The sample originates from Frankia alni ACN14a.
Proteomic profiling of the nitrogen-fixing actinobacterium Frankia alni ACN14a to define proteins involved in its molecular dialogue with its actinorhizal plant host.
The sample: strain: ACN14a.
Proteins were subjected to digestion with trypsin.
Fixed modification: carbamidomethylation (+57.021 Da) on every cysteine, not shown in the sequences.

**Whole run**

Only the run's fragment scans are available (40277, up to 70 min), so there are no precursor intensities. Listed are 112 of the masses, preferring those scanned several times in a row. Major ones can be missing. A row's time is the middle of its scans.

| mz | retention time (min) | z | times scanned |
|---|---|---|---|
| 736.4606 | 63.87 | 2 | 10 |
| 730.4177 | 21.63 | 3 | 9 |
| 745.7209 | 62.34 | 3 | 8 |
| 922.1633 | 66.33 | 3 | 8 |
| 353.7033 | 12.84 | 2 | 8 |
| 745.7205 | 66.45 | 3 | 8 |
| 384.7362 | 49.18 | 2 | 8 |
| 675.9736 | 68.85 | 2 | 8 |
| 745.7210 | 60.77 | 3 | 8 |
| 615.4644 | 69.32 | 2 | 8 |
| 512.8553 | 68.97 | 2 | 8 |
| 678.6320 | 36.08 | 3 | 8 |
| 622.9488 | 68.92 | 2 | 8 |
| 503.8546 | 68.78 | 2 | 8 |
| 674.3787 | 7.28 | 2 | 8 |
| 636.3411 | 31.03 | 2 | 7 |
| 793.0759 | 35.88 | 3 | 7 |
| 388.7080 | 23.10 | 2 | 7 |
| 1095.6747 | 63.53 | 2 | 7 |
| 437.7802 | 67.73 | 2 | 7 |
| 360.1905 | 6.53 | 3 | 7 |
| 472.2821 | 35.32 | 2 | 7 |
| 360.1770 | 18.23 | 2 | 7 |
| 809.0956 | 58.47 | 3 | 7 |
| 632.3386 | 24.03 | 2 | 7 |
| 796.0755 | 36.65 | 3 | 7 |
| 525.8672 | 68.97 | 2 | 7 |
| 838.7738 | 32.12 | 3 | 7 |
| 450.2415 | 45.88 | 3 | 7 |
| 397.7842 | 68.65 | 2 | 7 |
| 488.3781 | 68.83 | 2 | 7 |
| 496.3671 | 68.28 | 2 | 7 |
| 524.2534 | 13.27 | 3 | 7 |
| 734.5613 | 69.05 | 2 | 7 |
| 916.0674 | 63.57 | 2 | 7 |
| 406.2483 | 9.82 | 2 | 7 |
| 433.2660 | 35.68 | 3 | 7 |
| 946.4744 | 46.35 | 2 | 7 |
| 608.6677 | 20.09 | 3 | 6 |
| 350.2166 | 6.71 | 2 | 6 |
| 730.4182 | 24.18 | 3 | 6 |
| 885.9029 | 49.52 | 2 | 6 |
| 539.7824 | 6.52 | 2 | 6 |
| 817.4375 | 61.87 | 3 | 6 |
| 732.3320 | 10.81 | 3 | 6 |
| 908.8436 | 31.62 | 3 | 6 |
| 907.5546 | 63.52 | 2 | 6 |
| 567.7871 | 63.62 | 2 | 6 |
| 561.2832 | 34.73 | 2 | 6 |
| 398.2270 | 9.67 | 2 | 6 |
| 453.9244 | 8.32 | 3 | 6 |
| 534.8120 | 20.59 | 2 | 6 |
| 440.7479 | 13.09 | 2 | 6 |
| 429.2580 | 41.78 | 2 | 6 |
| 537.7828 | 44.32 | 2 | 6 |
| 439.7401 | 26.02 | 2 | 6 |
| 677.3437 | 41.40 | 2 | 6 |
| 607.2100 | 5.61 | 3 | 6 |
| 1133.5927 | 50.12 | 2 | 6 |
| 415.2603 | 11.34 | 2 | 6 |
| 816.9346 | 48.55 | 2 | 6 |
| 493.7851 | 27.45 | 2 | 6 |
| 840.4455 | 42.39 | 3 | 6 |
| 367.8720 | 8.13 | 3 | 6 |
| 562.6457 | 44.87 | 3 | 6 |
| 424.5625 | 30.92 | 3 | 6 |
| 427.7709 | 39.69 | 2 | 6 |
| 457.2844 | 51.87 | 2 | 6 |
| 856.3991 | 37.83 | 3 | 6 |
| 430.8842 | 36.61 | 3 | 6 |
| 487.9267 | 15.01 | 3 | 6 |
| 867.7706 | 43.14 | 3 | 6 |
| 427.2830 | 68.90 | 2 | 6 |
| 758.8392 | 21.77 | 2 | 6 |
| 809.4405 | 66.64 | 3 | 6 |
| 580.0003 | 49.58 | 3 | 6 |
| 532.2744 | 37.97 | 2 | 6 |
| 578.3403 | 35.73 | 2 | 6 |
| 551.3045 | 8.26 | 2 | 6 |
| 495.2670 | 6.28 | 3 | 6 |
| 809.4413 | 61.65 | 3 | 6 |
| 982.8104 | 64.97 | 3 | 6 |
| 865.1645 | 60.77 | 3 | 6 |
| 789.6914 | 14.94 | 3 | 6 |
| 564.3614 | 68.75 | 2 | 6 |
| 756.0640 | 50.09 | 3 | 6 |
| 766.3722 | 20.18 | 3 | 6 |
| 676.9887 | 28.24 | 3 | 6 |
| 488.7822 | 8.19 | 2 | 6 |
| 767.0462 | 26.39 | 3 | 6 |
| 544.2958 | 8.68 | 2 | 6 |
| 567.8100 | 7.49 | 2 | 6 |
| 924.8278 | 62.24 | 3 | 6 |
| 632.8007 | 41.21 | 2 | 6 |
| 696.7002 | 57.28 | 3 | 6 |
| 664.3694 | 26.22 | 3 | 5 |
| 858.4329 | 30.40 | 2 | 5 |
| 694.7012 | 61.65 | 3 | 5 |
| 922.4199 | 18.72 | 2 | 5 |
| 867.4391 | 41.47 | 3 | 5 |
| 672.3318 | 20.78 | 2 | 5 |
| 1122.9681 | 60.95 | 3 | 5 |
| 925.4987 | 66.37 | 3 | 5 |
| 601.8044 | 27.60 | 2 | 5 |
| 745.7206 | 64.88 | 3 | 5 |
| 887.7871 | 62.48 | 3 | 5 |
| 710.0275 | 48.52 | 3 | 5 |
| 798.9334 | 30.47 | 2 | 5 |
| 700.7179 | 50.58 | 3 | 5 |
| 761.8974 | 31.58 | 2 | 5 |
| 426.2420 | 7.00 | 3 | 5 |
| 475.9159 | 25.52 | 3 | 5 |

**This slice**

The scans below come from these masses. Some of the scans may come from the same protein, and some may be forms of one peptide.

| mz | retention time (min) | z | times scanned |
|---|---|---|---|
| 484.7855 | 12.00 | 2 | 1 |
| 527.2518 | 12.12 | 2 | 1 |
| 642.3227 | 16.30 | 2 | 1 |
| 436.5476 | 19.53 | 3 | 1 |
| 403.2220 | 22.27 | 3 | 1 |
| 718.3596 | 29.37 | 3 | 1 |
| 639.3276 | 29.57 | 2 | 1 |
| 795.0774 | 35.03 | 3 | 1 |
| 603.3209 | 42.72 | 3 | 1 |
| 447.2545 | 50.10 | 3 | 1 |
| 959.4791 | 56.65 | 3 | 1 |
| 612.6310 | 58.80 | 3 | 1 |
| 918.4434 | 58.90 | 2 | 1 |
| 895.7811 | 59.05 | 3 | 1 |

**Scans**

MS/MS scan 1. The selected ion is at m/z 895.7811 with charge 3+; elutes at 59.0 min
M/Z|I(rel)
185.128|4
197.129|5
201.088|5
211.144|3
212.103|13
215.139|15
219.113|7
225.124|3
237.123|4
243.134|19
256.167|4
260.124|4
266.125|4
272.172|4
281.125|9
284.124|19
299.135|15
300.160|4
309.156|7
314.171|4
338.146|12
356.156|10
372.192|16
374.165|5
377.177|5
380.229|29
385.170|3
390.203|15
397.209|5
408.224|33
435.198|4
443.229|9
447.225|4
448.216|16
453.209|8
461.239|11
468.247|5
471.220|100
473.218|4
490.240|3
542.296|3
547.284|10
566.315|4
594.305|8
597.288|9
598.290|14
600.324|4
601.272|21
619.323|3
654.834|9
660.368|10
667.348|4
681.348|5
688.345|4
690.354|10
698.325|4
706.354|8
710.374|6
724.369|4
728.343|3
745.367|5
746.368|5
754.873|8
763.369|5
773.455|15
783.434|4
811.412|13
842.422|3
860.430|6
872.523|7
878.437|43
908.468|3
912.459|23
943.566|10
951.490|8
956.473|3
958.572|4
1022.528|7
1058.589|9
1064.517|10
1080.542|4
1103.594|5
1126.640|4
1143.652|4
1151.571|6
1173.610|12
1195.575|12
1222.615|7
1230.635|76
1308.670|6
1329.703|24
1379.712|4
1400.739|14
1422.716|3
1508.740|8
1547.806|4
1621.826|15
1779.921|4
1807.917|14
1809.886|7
Ions assigned:
260.124	y3
374.165	y5
471.220	y6
667.348	y8
724.369	y9
878.437	y11
1064.517	y12
473.218	b4
601.272	b5
698.325	b6
811.412	b7
912.459	b8
1080.542	b10
1195.575	b11
598.290	b11^2
1308.670	b12
654.834	b12^2
1379.712	b13
690.354	b13^2
1508.740	b14
754.873	b14^2
1621.826	b15
1807.917	b16
299.135	y4-18
356.156	y5-18
453.209	y6-18
706.354	y9-18
763.369	y10-18
860.430	y11-18
397.209	b7-18^2
448.216	b8-17^2
681.348	b13-18^2
746.368	b14-17^2
185.128	int. LA
197.129	int. PV
201.088	int. AE
211.144	int. PL
212.103	int. PGG
215.139	int. LT
266.125	int. HQ
284.124	int. PAD
309.156	int. PGGP
314.171	int. LAE
385.170	int. TPAD
408.224	int. PGGPV
468.247	int. PADLA
597.288	int. PADLAE
Peptide: TAYHQPLTPADLAELWPGGPVPGGSGP
Reliability: 99%
Probably mixed in: ELFAVGDDAVLLVASDR/2 at m/z 895.47, with b2 243.134, y3 377.177, b3 390.203, b4 461.239, y5 547.284, y6 660.368, y7 773.455, y8 872.523, y10 1058.589, y11 1173.610, y12 1230.635, y13 1329.703, y14 1400.739, y15 1547.806

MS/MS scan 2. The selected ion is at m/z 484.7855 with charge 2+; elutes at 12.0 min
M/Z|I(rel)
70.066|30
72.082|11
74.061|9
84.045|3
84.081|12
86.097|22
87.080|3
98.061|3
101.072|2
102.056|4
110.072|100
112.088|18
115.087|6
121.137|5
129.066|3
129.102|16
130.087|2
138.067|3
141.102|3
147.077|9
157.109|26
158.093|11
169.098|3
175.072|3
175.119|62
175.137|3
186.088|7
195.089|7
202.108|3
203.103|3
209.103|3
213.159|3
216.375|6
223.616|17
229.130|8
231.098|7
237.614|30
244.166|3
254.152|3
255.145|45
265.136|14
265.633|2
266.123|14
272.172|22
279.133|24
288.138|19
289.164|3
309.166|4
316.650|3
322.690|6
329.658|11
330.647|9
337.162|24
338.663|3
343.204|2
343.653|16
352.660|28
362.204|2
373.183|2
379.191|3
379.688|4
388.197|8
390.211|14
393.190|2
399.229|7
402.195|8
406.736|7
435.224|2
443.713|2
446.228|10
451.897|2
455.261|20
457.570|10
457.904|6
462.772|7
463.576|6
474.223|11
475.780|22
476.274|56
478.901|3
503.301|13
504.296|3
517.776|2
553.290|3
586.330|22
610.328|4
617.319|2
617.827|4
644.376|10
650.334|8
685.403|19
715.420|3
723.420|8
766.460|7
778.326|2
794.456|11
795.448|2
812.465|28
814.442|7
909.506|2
Ions assigned:
175.119	y1
644.376	y6
322.690	y6^2
715.420	y7
812.465	y8
406.736	y8^2
255.145	b5^2
610.328	b6
723.420	b7
794.456	b8
157.109	y1-18
158.093	y1-17
229.130	y2-17
795.448	y8-17
766.460	a8
475.780	prec-18^2
476.274	prec-17^2
70.066	P immonium
74.061	T immonium
86.097	L/I immonium
112.088	R-17 immonium
Peptide: RPAPSTLAR
Reliability: 99%

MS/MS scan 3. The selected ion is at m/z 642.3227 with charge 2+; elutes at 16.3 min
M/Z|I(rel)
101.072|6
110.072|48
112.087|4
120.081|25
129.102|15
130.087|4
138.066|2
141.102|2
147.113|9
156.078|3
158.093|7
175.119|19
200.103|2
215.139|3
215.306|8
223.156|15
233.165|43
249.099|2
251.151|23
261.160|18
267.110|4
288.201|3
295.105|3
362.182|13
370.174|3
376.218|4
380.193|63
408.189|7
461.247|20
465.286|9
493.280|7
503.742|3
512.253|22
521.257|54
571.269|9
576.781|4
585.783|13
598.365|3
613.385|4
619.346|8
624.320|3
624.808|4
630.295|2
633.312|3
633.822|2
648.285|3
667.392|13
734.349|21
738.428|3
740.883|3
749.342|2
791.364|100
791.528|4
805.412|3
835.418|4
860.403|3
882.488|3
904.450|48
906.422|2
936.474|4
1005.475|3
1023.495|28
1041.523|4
Ions assigned:
175.119	y1
461.247	y5
734.349	y8
791.364	y9
904.450	y10
521.257	y11^2
585.783	y12^2
380.193	b3
493.280	b4
158.093	y1-17
1023.495	y11-18
512.253	y11-18^2
576.781	y12-18^2
362.182	b3-18
906.422	b9-18
215.139	a2
465.286	a4
633.312	prec-18^2
223.156	int. HL-28
249.099	int. EH-18
251.151	int. HL
267.110	int. EH
110.072	H immonium
112.087	R-17 immonium
Peptide: LEHLGGTDTAGGR
Reliability: 99%

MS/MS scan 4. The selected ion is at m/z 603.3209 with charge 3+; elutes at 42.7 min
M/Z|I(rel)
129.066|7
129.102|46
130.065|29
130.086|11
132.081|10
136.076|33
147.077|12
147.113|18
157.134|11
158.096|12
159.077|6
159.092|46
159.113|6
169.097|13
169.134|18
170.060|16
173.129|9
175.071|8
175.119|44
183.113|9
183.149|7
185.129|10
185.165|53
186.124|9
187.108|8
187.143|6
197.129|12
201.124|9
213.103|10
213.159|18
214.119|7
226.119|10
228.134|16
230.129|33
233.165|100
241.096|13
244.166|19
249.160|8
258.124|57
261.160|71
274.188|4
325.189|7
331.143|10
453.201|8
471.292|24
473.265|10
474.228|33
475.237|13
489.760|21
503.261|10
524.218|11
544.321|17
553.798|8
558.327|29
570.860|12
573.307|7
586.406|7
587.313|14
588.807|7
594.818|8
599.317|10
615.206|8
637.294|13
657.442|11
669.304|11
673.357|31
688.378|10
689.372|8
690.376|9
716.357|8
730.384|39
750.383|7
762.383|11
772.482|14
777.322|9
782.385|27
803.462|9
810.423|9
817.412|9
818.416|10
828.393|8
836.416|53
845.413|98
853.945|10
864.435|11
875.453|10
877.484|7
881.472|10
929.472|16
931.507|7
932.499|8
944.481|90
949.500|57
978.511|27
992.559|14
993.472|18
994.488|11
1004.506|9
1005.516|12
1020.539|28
Ions assigned: nothing assigned
Peptide: no confident match
Part of the spectrum fits: DRVLDYIEIGKAEGAR/3 at m/z 602.32, with y1 175.119, y5 503.261, b5 599.317, y7 688.378, b6 762.383, b8 1004.506

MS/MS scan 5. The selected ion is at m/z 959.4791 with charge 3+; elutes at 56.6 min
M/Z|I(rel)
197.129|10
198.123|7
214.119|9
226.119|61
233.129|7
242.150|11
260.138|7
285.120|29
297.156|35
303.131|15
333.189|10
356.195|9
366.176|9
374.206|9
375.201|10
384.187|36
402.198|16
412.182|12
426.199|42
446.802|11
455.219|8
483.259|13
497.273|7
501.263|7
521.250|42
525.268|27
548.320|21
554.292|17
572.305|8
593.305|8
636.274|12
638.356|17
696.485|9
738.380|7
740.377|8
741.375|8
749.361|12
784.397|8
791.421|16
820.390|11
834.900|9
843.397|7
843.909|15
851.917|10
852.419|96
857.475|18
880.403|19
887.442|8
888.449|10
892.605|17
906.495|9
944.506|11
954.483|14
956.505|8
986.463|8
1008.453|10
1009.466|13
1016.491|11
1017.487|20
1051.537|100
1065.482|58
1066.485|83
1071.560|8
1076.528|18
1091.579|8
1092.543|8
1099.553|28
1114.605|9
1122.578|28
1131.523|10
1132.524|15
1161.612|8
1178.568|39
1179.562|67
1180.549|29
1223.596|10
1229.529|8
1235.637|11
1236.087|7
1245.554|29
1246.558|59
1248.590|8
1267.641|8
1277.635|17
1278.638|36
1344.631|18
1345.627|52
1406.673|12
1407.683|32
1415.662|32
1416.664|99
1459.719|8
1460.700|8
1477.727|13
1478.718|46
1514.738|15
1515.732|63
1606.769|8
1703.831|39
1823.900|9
Ions assigned:
548.320	y4
791.421	y6
954.483	y7
1051.537	y8
1122.578	y9
740.377	y12^2
888.449	y16^2
784.397	b8
1099.553	b11
1267.641	b13
820.390	b17^2
1823.900	b19
384.187	b8-17^2
1071.560	a11
Peptide: IGGDDAVRPAFPAGADELAPYGWPIYR isolated at M+2
Reliability: 90%

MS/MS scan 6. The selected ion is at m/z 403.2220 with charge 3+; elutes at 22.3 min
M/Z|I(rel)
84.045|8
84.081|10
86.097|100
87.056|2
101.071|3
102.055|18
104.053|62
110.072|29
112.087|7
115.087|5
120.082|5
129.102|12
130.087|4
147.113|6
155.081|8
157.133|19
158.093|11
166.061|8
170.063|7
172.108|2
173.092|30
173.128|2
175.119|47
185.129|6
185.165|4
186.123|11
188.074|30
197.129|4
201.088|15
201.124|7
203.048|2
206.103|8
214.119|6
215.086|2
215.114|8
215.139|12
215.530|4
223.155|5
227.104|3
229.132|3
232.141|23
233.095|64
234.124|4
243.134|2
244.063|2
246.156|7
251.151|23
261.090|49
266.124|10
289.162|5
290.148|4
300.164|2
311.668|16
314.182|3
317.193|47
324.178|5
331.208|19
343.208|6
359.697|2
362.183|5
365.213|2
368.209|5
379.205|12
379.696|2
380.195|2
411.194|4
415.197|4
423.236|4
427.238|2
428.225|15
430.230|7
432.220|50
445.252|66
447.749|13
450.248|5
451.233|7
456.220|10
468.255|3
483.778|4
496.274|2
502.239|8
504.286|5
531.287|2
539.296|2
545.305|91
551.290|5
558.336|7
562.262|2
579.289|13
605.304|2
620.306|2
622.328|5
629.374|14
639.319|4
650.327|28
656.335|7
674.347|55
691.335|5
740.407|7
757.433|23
Ions assigned:
175.119	y1
232.141	y2
331.208	y3
445.252	y4
558.336	y5
629.374	y6
757.433	y7
447.749	y8^2
504.286	y9^2
201.088	b2
451.233	b4
579.289	b5
290.148	b5^2
650.327	b6
158.093	y1-17
215.114	y2-17
314.182	y3-17
427.238	y4-18
428.225	y4-17
740.407	y7-17
562.262	b5-17
173.092	a2
423.236	a4
551.290	a5
622.328	a6
362.183	int. ELH-18
380.195	int. ELH
450.248	int. LHQA
84.045	E-18 immonium
86.097	L/I immonium
87.056	N immonium
101.071	Q immonium
102.055	E immonium
110.072	H immonium
112.087	R-17 immonium
Peptide: AELHQAINVGR
Reliability: 99%

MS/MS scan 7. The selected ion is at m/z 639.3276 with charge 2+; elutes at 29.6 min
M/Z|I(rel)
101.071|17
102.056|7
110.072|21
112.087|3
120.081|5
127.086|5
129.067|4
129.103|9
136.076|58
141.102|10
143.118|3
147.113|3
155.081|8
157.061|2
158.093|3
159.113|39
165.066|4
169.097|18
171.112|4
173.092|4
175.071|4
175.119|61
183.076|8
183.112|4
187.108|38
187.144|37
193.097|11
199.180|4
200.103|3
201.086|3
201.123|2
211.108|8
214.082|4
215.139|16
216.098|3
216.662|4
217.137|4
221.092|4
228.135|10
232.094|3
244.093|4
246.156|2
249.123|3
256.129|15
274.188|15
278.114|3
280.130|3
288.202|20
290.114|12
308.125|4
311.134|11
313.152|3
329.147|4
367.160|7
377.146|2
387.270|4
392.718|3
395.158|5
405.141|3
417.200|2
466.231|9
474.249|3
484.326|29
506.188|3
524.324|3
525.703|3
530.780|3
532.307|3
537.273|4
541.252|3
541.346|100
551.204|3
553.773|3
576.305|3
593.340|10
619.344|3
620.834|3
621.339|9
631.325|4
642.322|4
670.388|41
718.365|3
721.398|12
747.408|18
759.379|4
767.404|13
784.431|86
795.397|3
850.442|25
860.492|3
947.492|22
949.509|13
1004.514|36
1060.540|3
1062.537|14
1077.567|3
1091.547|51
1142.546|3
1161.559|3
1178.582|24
Ions assigned:
175.119	y1
288.202	y2
387.270	y3
484.326	y4
541.346	y5
670.388	y6
784.431	y7
392.718	y7^2
947.492	y8
474.249	y8^2
1004.514	y9
1091.547	y10
1178.582	y11
187.108	b2
158.093	y1-17
524.324	y5-17
767.404	y7-17
537.273	y10-18^2
1161.559	y11-17
169.097	b2-18
256.129	b3-18
313.152	b4-18
159.113	a2
127.086	int. GP-28
155.081	int. GP
157.061	int. SS-18
175.071	int. SS
193.097	int. GY-28
214.082	int. SSG-18
216.098	int. NE-28
221.092	int. GY
232.094	int. SSG
244.093	int. NE
278.114	int. YN
290.114	int. SGY-18
308.125	int. SGY
395.158	int. SSGY
102.056	E immonium
112.087	R-17 immonium
136.076	Y immonium
Peptide: VSSGYNEGPVLR
Reliability: 99%
Probably mixed in: TLSDLGASGQTVK/2 at m/z 638.84, with y1 147.113, b2 215.139, b4 417.200, y5 532.307, y6 619.344, y11 1062.537

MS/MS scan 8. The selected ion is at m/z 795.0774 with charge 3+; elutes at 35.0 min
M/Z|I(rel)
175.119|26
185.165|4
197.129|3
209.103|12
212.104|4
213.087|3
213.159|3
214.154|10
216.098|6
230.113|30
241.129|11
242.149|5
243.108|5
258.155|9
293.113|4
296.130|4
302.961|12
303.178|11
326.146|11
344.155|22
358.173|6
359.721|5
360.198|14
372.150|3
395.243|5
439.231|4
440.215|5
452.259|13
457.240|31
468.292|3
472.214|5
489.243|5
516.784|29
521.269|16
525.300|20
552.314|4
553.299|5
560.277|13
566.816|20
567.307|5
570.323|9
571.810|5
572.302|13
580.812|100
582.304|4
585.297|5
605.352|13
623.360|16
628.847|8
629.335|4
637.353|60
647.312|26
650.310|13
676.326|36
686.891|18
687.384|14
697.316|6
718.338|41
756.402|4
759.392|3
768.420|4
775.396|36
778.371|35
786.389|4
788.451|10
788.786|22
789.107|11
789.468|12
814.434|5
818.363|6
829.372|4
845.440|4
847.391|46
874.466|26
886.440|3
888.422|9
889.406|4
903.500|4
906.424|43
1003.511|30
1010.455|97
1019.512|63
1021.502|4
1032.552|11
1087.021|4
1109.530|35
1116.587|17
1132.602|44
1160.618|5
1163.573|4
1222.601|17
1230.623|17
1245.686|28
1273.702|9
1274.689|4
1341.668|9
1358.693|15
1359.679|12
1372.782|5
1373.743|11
Ions assigned:
175.119	y1
303.178	y2
360.198	y3
489.243	y4
560.277	y5
647.312	y6
718.338	y7
847.391	y8
1010.455	y9
1109.530	y10
1222.601	y11
258.155	b2
468.292	b4
605.352	b5
359.721	b6^2
789.468	b7
395.243	b7^2
452.259	b8^2
1032.552	b9
516.784	b9^2
1160.618	b10
580.812	b10^2
1273.702	b11
637.353	b11^2
1372.782	b12
686.891	b12^2
768.420	b13^2
472.214	y4-17
829.372	y8-18
241.129	b2-17
571.810	b10-18^2
572.302	b10-17^2
628.847	b11-17^2
1003.511	b18-17^2
185.165	int. LV-28
212.104	int. ASA-18
213.159	int. LV
214.154	int. QL-28
230.113	int. ASA
242.149	int. QL
293.113	int. YE
372.150	int. NEQ
Peptide: TRPLHLANEQLVYEASAEGQR isolated at M+1
Reliability: 99%

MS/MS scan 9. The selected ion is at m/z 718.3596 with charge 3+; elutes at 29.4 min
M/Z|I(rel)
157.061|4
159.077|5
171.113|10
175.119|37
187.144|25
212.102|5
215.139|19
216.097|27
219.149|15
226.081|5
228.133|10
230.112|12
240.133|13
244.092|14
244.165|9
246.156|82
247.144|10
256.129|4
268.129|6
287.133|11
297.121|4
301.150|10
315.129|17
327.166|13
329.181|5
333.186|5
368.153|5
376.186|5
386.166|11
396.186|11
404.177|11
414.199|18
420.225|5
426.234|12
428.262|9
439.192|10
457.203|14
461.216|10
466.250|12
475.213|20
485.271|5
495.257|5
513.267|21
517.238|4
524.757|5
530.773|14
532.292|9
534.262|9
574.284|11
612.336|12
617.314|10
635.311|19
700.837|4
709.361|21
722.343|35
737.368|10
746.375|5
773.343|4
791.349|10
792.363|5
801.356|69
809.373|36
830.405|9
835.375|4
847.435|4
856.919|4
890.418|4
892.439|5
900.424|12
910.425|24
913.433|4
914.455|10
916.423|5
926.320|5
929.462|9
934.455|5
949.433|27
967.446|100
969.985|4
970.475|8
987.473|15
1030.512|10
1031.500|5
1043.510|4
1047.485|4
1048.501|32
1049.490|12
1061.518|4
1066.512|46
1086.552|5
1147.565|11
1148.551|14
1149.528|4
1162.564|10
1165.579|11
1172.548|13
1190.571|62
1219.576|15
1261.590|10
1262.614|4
Ions assigned:
175.119	y1
333.186	y3
420.225	y4
534.262	y5
635.311	y6
722.343	y7
809.373	y8
910.425	y9
967.446	y10
1066.512	y11
1165.579	y12
746.375	y16^2
404.177	b5
475.213	b6
574.284	b7
987.473	b12
1086.552	b13
517.238	y5-17
396.186	y8-18^2
949.433	y10-18
1048.501	y11-18
1049.490	y11-17
524.757	y11-18^2
1147.565	y12-18
1148.551	y12-17
1219.576	y13-17
737.368	y16-18^2
157.061	b2-18
244.092	b3-18
315.129	b4-18
386.166	b5-18
457.203	b6-18
376.186	a5
159.077	int. SA
171.113	int. AV
212.102	int. SAA-18
216.097	int. TN
228.133	int. GAV
230.112	int. SAA
256.129	int. PTG
301.150	int. SAAA
327.166	int. PTGA
329.181	int. AAVS
426.234	int. PTGAV
Peptide: SSSAAAVSPTGAVVGTSSTNSGTR isolated at M+1
Reliability: 99%

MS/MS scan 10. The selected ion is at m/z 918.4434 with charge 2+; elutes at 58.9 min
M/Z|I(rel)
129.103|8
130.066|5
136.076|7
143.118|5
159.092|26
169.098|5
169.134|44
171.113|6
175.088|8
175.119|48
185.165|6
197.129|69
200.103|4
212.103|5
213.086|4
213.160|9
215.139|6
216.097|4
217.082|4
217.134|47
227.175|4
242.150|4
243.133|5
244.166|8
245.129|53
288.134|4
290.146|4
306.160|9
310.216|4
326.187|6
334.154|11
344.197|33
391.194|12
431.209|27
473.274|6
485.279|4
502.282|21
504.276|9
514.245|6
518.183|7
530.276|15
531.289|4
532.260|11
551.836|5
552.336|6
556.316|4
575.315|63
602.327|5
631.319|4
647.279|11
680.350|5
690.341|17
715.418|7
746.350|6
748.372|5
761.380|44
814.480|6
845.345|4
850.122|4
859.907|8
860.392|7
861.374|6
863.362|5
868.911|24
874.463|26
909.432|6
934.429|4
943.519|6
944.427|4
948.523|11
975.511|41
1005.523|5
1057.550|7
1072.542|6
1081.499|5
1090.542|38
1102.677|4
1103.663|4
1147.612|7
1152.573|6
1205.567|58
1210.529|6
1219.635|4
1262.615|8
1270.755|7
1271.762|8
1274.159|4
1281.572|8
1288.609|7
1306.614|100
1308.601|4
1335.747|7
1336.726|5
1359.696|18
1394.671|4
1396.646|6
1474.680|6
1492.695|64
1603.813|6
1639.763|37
Ions assigned:
175.119	y1
290.146	y2
391.194	y3
504.276	y4
575.315	y5
690.341	y6
761.380	y7
874.463	y8
975.511	y9
1090.542	y10
1205.567	y11
1306.614	y12
1492.695	y13
1639.763	y14
868.911	y15^2
197.129	b2
344.197	b3
530.276	b4
631.319	b5
746.350	b6
861.374	b7
1288.609	y12-18
1474.680	y13-18
859.907	y15-18^2
860.392	y15-17^2
326.187	b3-18
169.134	a2
502.282	a4
909.432	prec-18^2
215.139	int. TI
217.082	int. TD
217.134	int. PF-28
245.129	int. PF
288.134	int. WT
306.160	int. FW-28
334.154	int. FW
431.209	int. PFW
647.279	int. PFWTD
159.092	W immonium
Peptide: VPFWTDDTIADALTDR
Reliability: 99%

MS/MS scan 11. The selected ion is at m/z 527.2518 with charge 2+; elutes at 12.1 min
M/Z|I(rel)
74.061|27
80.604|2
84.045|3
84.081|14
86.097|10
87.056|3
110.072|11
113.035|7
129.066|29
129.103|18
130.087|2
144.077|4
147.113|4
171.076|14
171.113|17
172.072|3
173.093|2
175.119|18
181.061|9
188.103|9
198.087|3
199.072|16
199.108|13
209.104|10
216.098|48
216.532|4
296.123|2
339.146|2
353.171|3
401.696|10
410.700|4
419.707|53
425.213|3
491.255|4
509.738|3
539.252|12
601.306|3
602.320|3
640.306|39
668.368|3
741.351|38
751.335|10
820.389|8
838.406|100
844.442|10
Ions assigned: nothing assigned
Peptide: no reliable match

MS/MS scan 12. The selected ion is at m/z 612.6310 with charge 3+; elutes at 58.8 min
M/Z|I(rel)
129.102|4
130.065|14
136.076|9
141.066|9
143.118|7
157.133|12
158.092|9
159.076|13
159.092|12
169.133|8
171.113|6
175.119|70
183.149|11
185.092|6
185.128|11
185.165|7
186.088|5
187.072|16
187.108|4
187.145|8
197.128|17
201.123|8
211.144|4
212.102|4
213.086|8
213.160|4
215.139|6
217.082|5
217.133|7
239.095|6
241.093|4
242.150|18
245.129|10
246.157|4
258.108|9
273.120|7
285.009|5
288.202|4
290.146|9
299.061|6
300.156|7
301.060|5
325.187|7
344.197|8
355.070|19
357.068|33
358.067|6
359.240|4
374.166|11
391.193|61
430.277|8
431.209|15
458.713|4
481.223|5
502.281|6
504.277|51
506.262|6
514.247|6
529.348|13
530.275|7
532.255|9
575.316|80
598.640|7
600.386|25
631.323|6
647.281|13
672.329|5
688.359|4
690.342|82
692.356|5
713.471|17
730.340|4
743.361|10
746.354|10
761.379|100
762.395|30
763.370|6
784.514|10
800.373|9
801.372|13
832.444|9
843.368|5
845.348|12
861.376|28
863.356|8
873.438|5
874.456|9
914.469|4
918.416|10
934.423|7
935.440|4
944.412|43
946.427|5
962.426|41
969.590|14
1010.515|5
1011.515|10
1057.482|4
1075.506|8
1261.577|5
The same neutral mass as scan 10, in a different charge state and at about the same time. The peaks in common include that scan's y1, y2, y3, y4, y5, y6, y7 and y8.
Ions assigned:
175.119	y1
290.146	y2
391.193	y3
504.277	y4
575.316	y5
690.342	y6
761.379	y7
874.456	y8
197.128	b2
344.197	b3
530.275	b4
631.323	b5
746.354	b6
861.376	b7
962.426	b8
1075.506	b9
1261.577	b11
158.092	y1-17
273.120	y2-17
374.166	y3-17
672.329	y6-18
743.361	y7-18
843.368	b7-18
944.412	b8-18
169.133	a2
502.281	a4
157.133	int. IA-28
159.076	int. AD-28
185.128	int. IA
187.072	int. AD
187.145	int. TI-28
215.139	int. TI
217.082	int. TD
217.133	int. PF-28
245.129	int. PF
258.108	int. ADA
300.156	int. IAD
431.209	int. PFW
532.255	int. PFWT
647.281	int. PFWTD
159.092	W immonium
Peptide: VPFWTDDTIADALTDR
Reliability: 98%

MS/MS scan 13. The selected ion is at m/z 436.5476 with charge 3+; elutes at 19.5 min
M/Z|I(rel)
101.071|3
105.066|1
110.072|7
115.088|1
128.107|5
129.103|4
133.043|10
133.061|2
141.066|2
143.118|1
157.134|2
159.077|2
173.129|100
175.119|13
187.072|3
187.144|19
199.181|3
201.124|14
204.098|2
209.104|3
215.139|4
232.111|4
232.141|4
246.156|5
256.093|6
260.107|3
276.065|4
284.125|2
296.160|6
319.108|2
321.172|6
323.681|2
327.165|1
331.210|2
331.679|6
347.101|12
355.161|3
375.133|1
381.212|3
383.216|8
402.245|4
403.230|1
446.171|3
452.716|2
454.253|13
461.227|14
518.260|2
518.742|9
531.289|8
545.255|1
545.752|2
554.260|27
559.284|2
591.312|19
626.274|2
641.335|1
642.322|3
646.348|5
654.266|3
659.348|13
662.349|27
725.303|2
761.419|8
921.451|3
Ions assigned:
175.119	y1
246.156	y2
383.216	y3
454.253	y4
591.312	y5
296.160	y5^2
662.349	y6
331.679	y6^2
761.419	y7
381.212	y7^2
921.451	y8
461.227	y8^2
518.742	y9^2
554.260	y10^2
201.124	b2
452.716	y8-17^2
545.255	y10-18^2
545.752	y10-17^2
173.129	a2
159.077	int. AD-28
187.072	int. AD
209.104	int. AH
232.111	int. CV-28
260.107	int. CV
276.065	int. DC
347.101	int. ADC
375.133	int. DCV
446.171	int. ADCV
110.072	H immonium
133.043	C(cam) immonium
Peptide: SIADCVAHAHAR
Reliability: 99%

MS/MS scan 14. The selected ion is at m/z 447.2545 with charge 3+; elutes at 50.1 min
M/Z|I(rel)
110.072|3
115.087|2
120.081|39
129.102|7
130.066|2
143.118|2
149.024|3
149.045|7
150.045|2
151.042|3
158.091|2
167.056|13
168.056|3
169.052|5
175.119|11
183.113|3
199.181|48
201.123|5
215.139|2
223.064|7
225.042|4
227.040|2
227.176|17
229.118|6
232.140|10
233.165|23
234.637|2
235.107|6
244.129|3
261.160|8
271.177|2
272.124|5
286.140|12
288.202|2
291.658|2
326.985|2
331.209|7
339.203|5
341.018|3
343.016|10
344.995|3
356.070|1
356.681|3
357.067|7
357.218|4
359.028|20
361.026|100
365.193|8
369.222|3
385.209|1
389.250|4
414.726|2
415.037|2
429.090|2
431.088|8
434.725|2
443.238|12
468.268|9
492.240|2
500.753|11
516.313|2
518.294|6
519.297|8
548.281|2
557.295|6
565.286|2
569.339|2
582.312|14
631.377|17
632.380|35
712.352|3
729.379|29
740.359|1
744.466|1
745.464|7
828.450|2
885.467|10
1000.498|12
Ions assigned:
175.119	y1
232.140	y2
331.209	y3
468.268	y4
234.637	y4^2
582.312	y5
291.658	y5^2
729.379	y6
365.193	y6^2
828.450	y7
414.726	y7^2
885.467	y8
443.238	y8^2
1000.498	y9
500.753	y9^2
557.295	y10^2
227.176	b2
158.091	y1-17
565.286	y5-17
712.352	y6-17
356.681	y6-17^2
434.725	y8-17^2
492.240	y9-17^2
548.281	y10-18^2
199.181	a2
201.123	int. LD-28
229.118	int. LD
272.124	int. DGV
286.140	int. LDG
385.209	int. LDGV
110.072	H immonium
120.081	F immonium
Peptide: ILLDGVFNHVGR
Reliability: 99%

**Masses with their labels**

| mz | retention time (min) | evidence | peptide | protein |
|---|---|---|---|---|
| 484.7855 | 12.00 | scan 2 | RPAPSTLAR | braG |
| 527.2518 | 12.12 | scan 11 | unknown | - |
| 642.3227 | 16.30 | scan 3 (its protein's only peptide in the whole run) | LEHLGGTDTAGGR | Uncharacterized protein (Q0RED2) (rests on one peptide) |
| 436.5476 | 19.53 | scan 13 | SIADCVAHAHAR | DUF1704 domain-containing protein (Q0REN3) |
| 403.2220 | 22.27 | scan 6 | AELHQAINVGR | DUF1704 domain-containing protein (Q0REN3) |
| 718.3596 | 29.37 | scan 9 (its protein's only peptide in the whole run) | SSSAAAVSPTGAVVGTSSTNSGTR isolated at M+1 | Uncharacterized protein (Q0RED2) (rests on one peptide) |
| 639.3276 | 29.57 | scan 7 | VSSGYNEGPVLR | braG |
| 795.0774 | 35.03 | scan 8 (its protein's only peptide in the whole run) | TRPLHLANEQLVYEASAEGQR isolated at M+1 | Cyclomaltodextrinase (Q0RND1) (rests on one peptide) |
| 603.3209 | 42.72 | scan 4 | unknown | - |
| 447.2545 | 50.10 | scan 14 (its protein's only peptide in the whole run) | ILLDGVFNHVGR | Cyclomaltodextrinase (Q0RND1) (rests on one peptide) |
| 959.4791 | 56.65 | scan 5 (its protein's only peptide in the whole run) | IGGDDAVRPAFPAGADELAPYGWPIYR isolated at M+2 | Cyclomaltodextrinase (Q0RND1) (rests on one peptide) |
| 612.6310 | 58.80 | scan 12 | VPFWTDDTIADALTDR | DUF1704 domain-containing protein (Q0REN3) |
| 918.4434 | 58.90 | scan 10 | VPFWTDDTIADALTDR | DUF1704 domain-containing protein (Q0REN3) |
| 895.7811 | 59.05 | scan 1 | TAYHQPLTPADLAELWPGGPVPGGSGP | DUF1704 domain-containing protein (Q0REN3) |

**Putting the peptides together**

- Scans 1, 6, 10, 12 and 13: 4 peptides of DUF1704 domain-containing protein (FRAAL5442, Q0REN3). These scans cover residues 286-324 and 362-388 of its 388 residues.
- Scans 2 and 7: 2 peptides of High-affinity branched-chain amino acid transport ATP-binding protein (Partial match) (braG, Q0RSJ9). These scans cover residues 314-325 and 374-382 of its 548 residues.
- Scans 3 and 9: 2 peptides of Uncharacterized protein (FRAAL5545, Q0RED2). These scans cover residues 157-193 of its 417 residues.
- Scans 5, 8 and 14: 3 peptides of Cyclomaltodextrinase (FRAAL2309, Q0RND1). These scans cover residues 93-104, 318-344 and 364-384 of its 438 residues.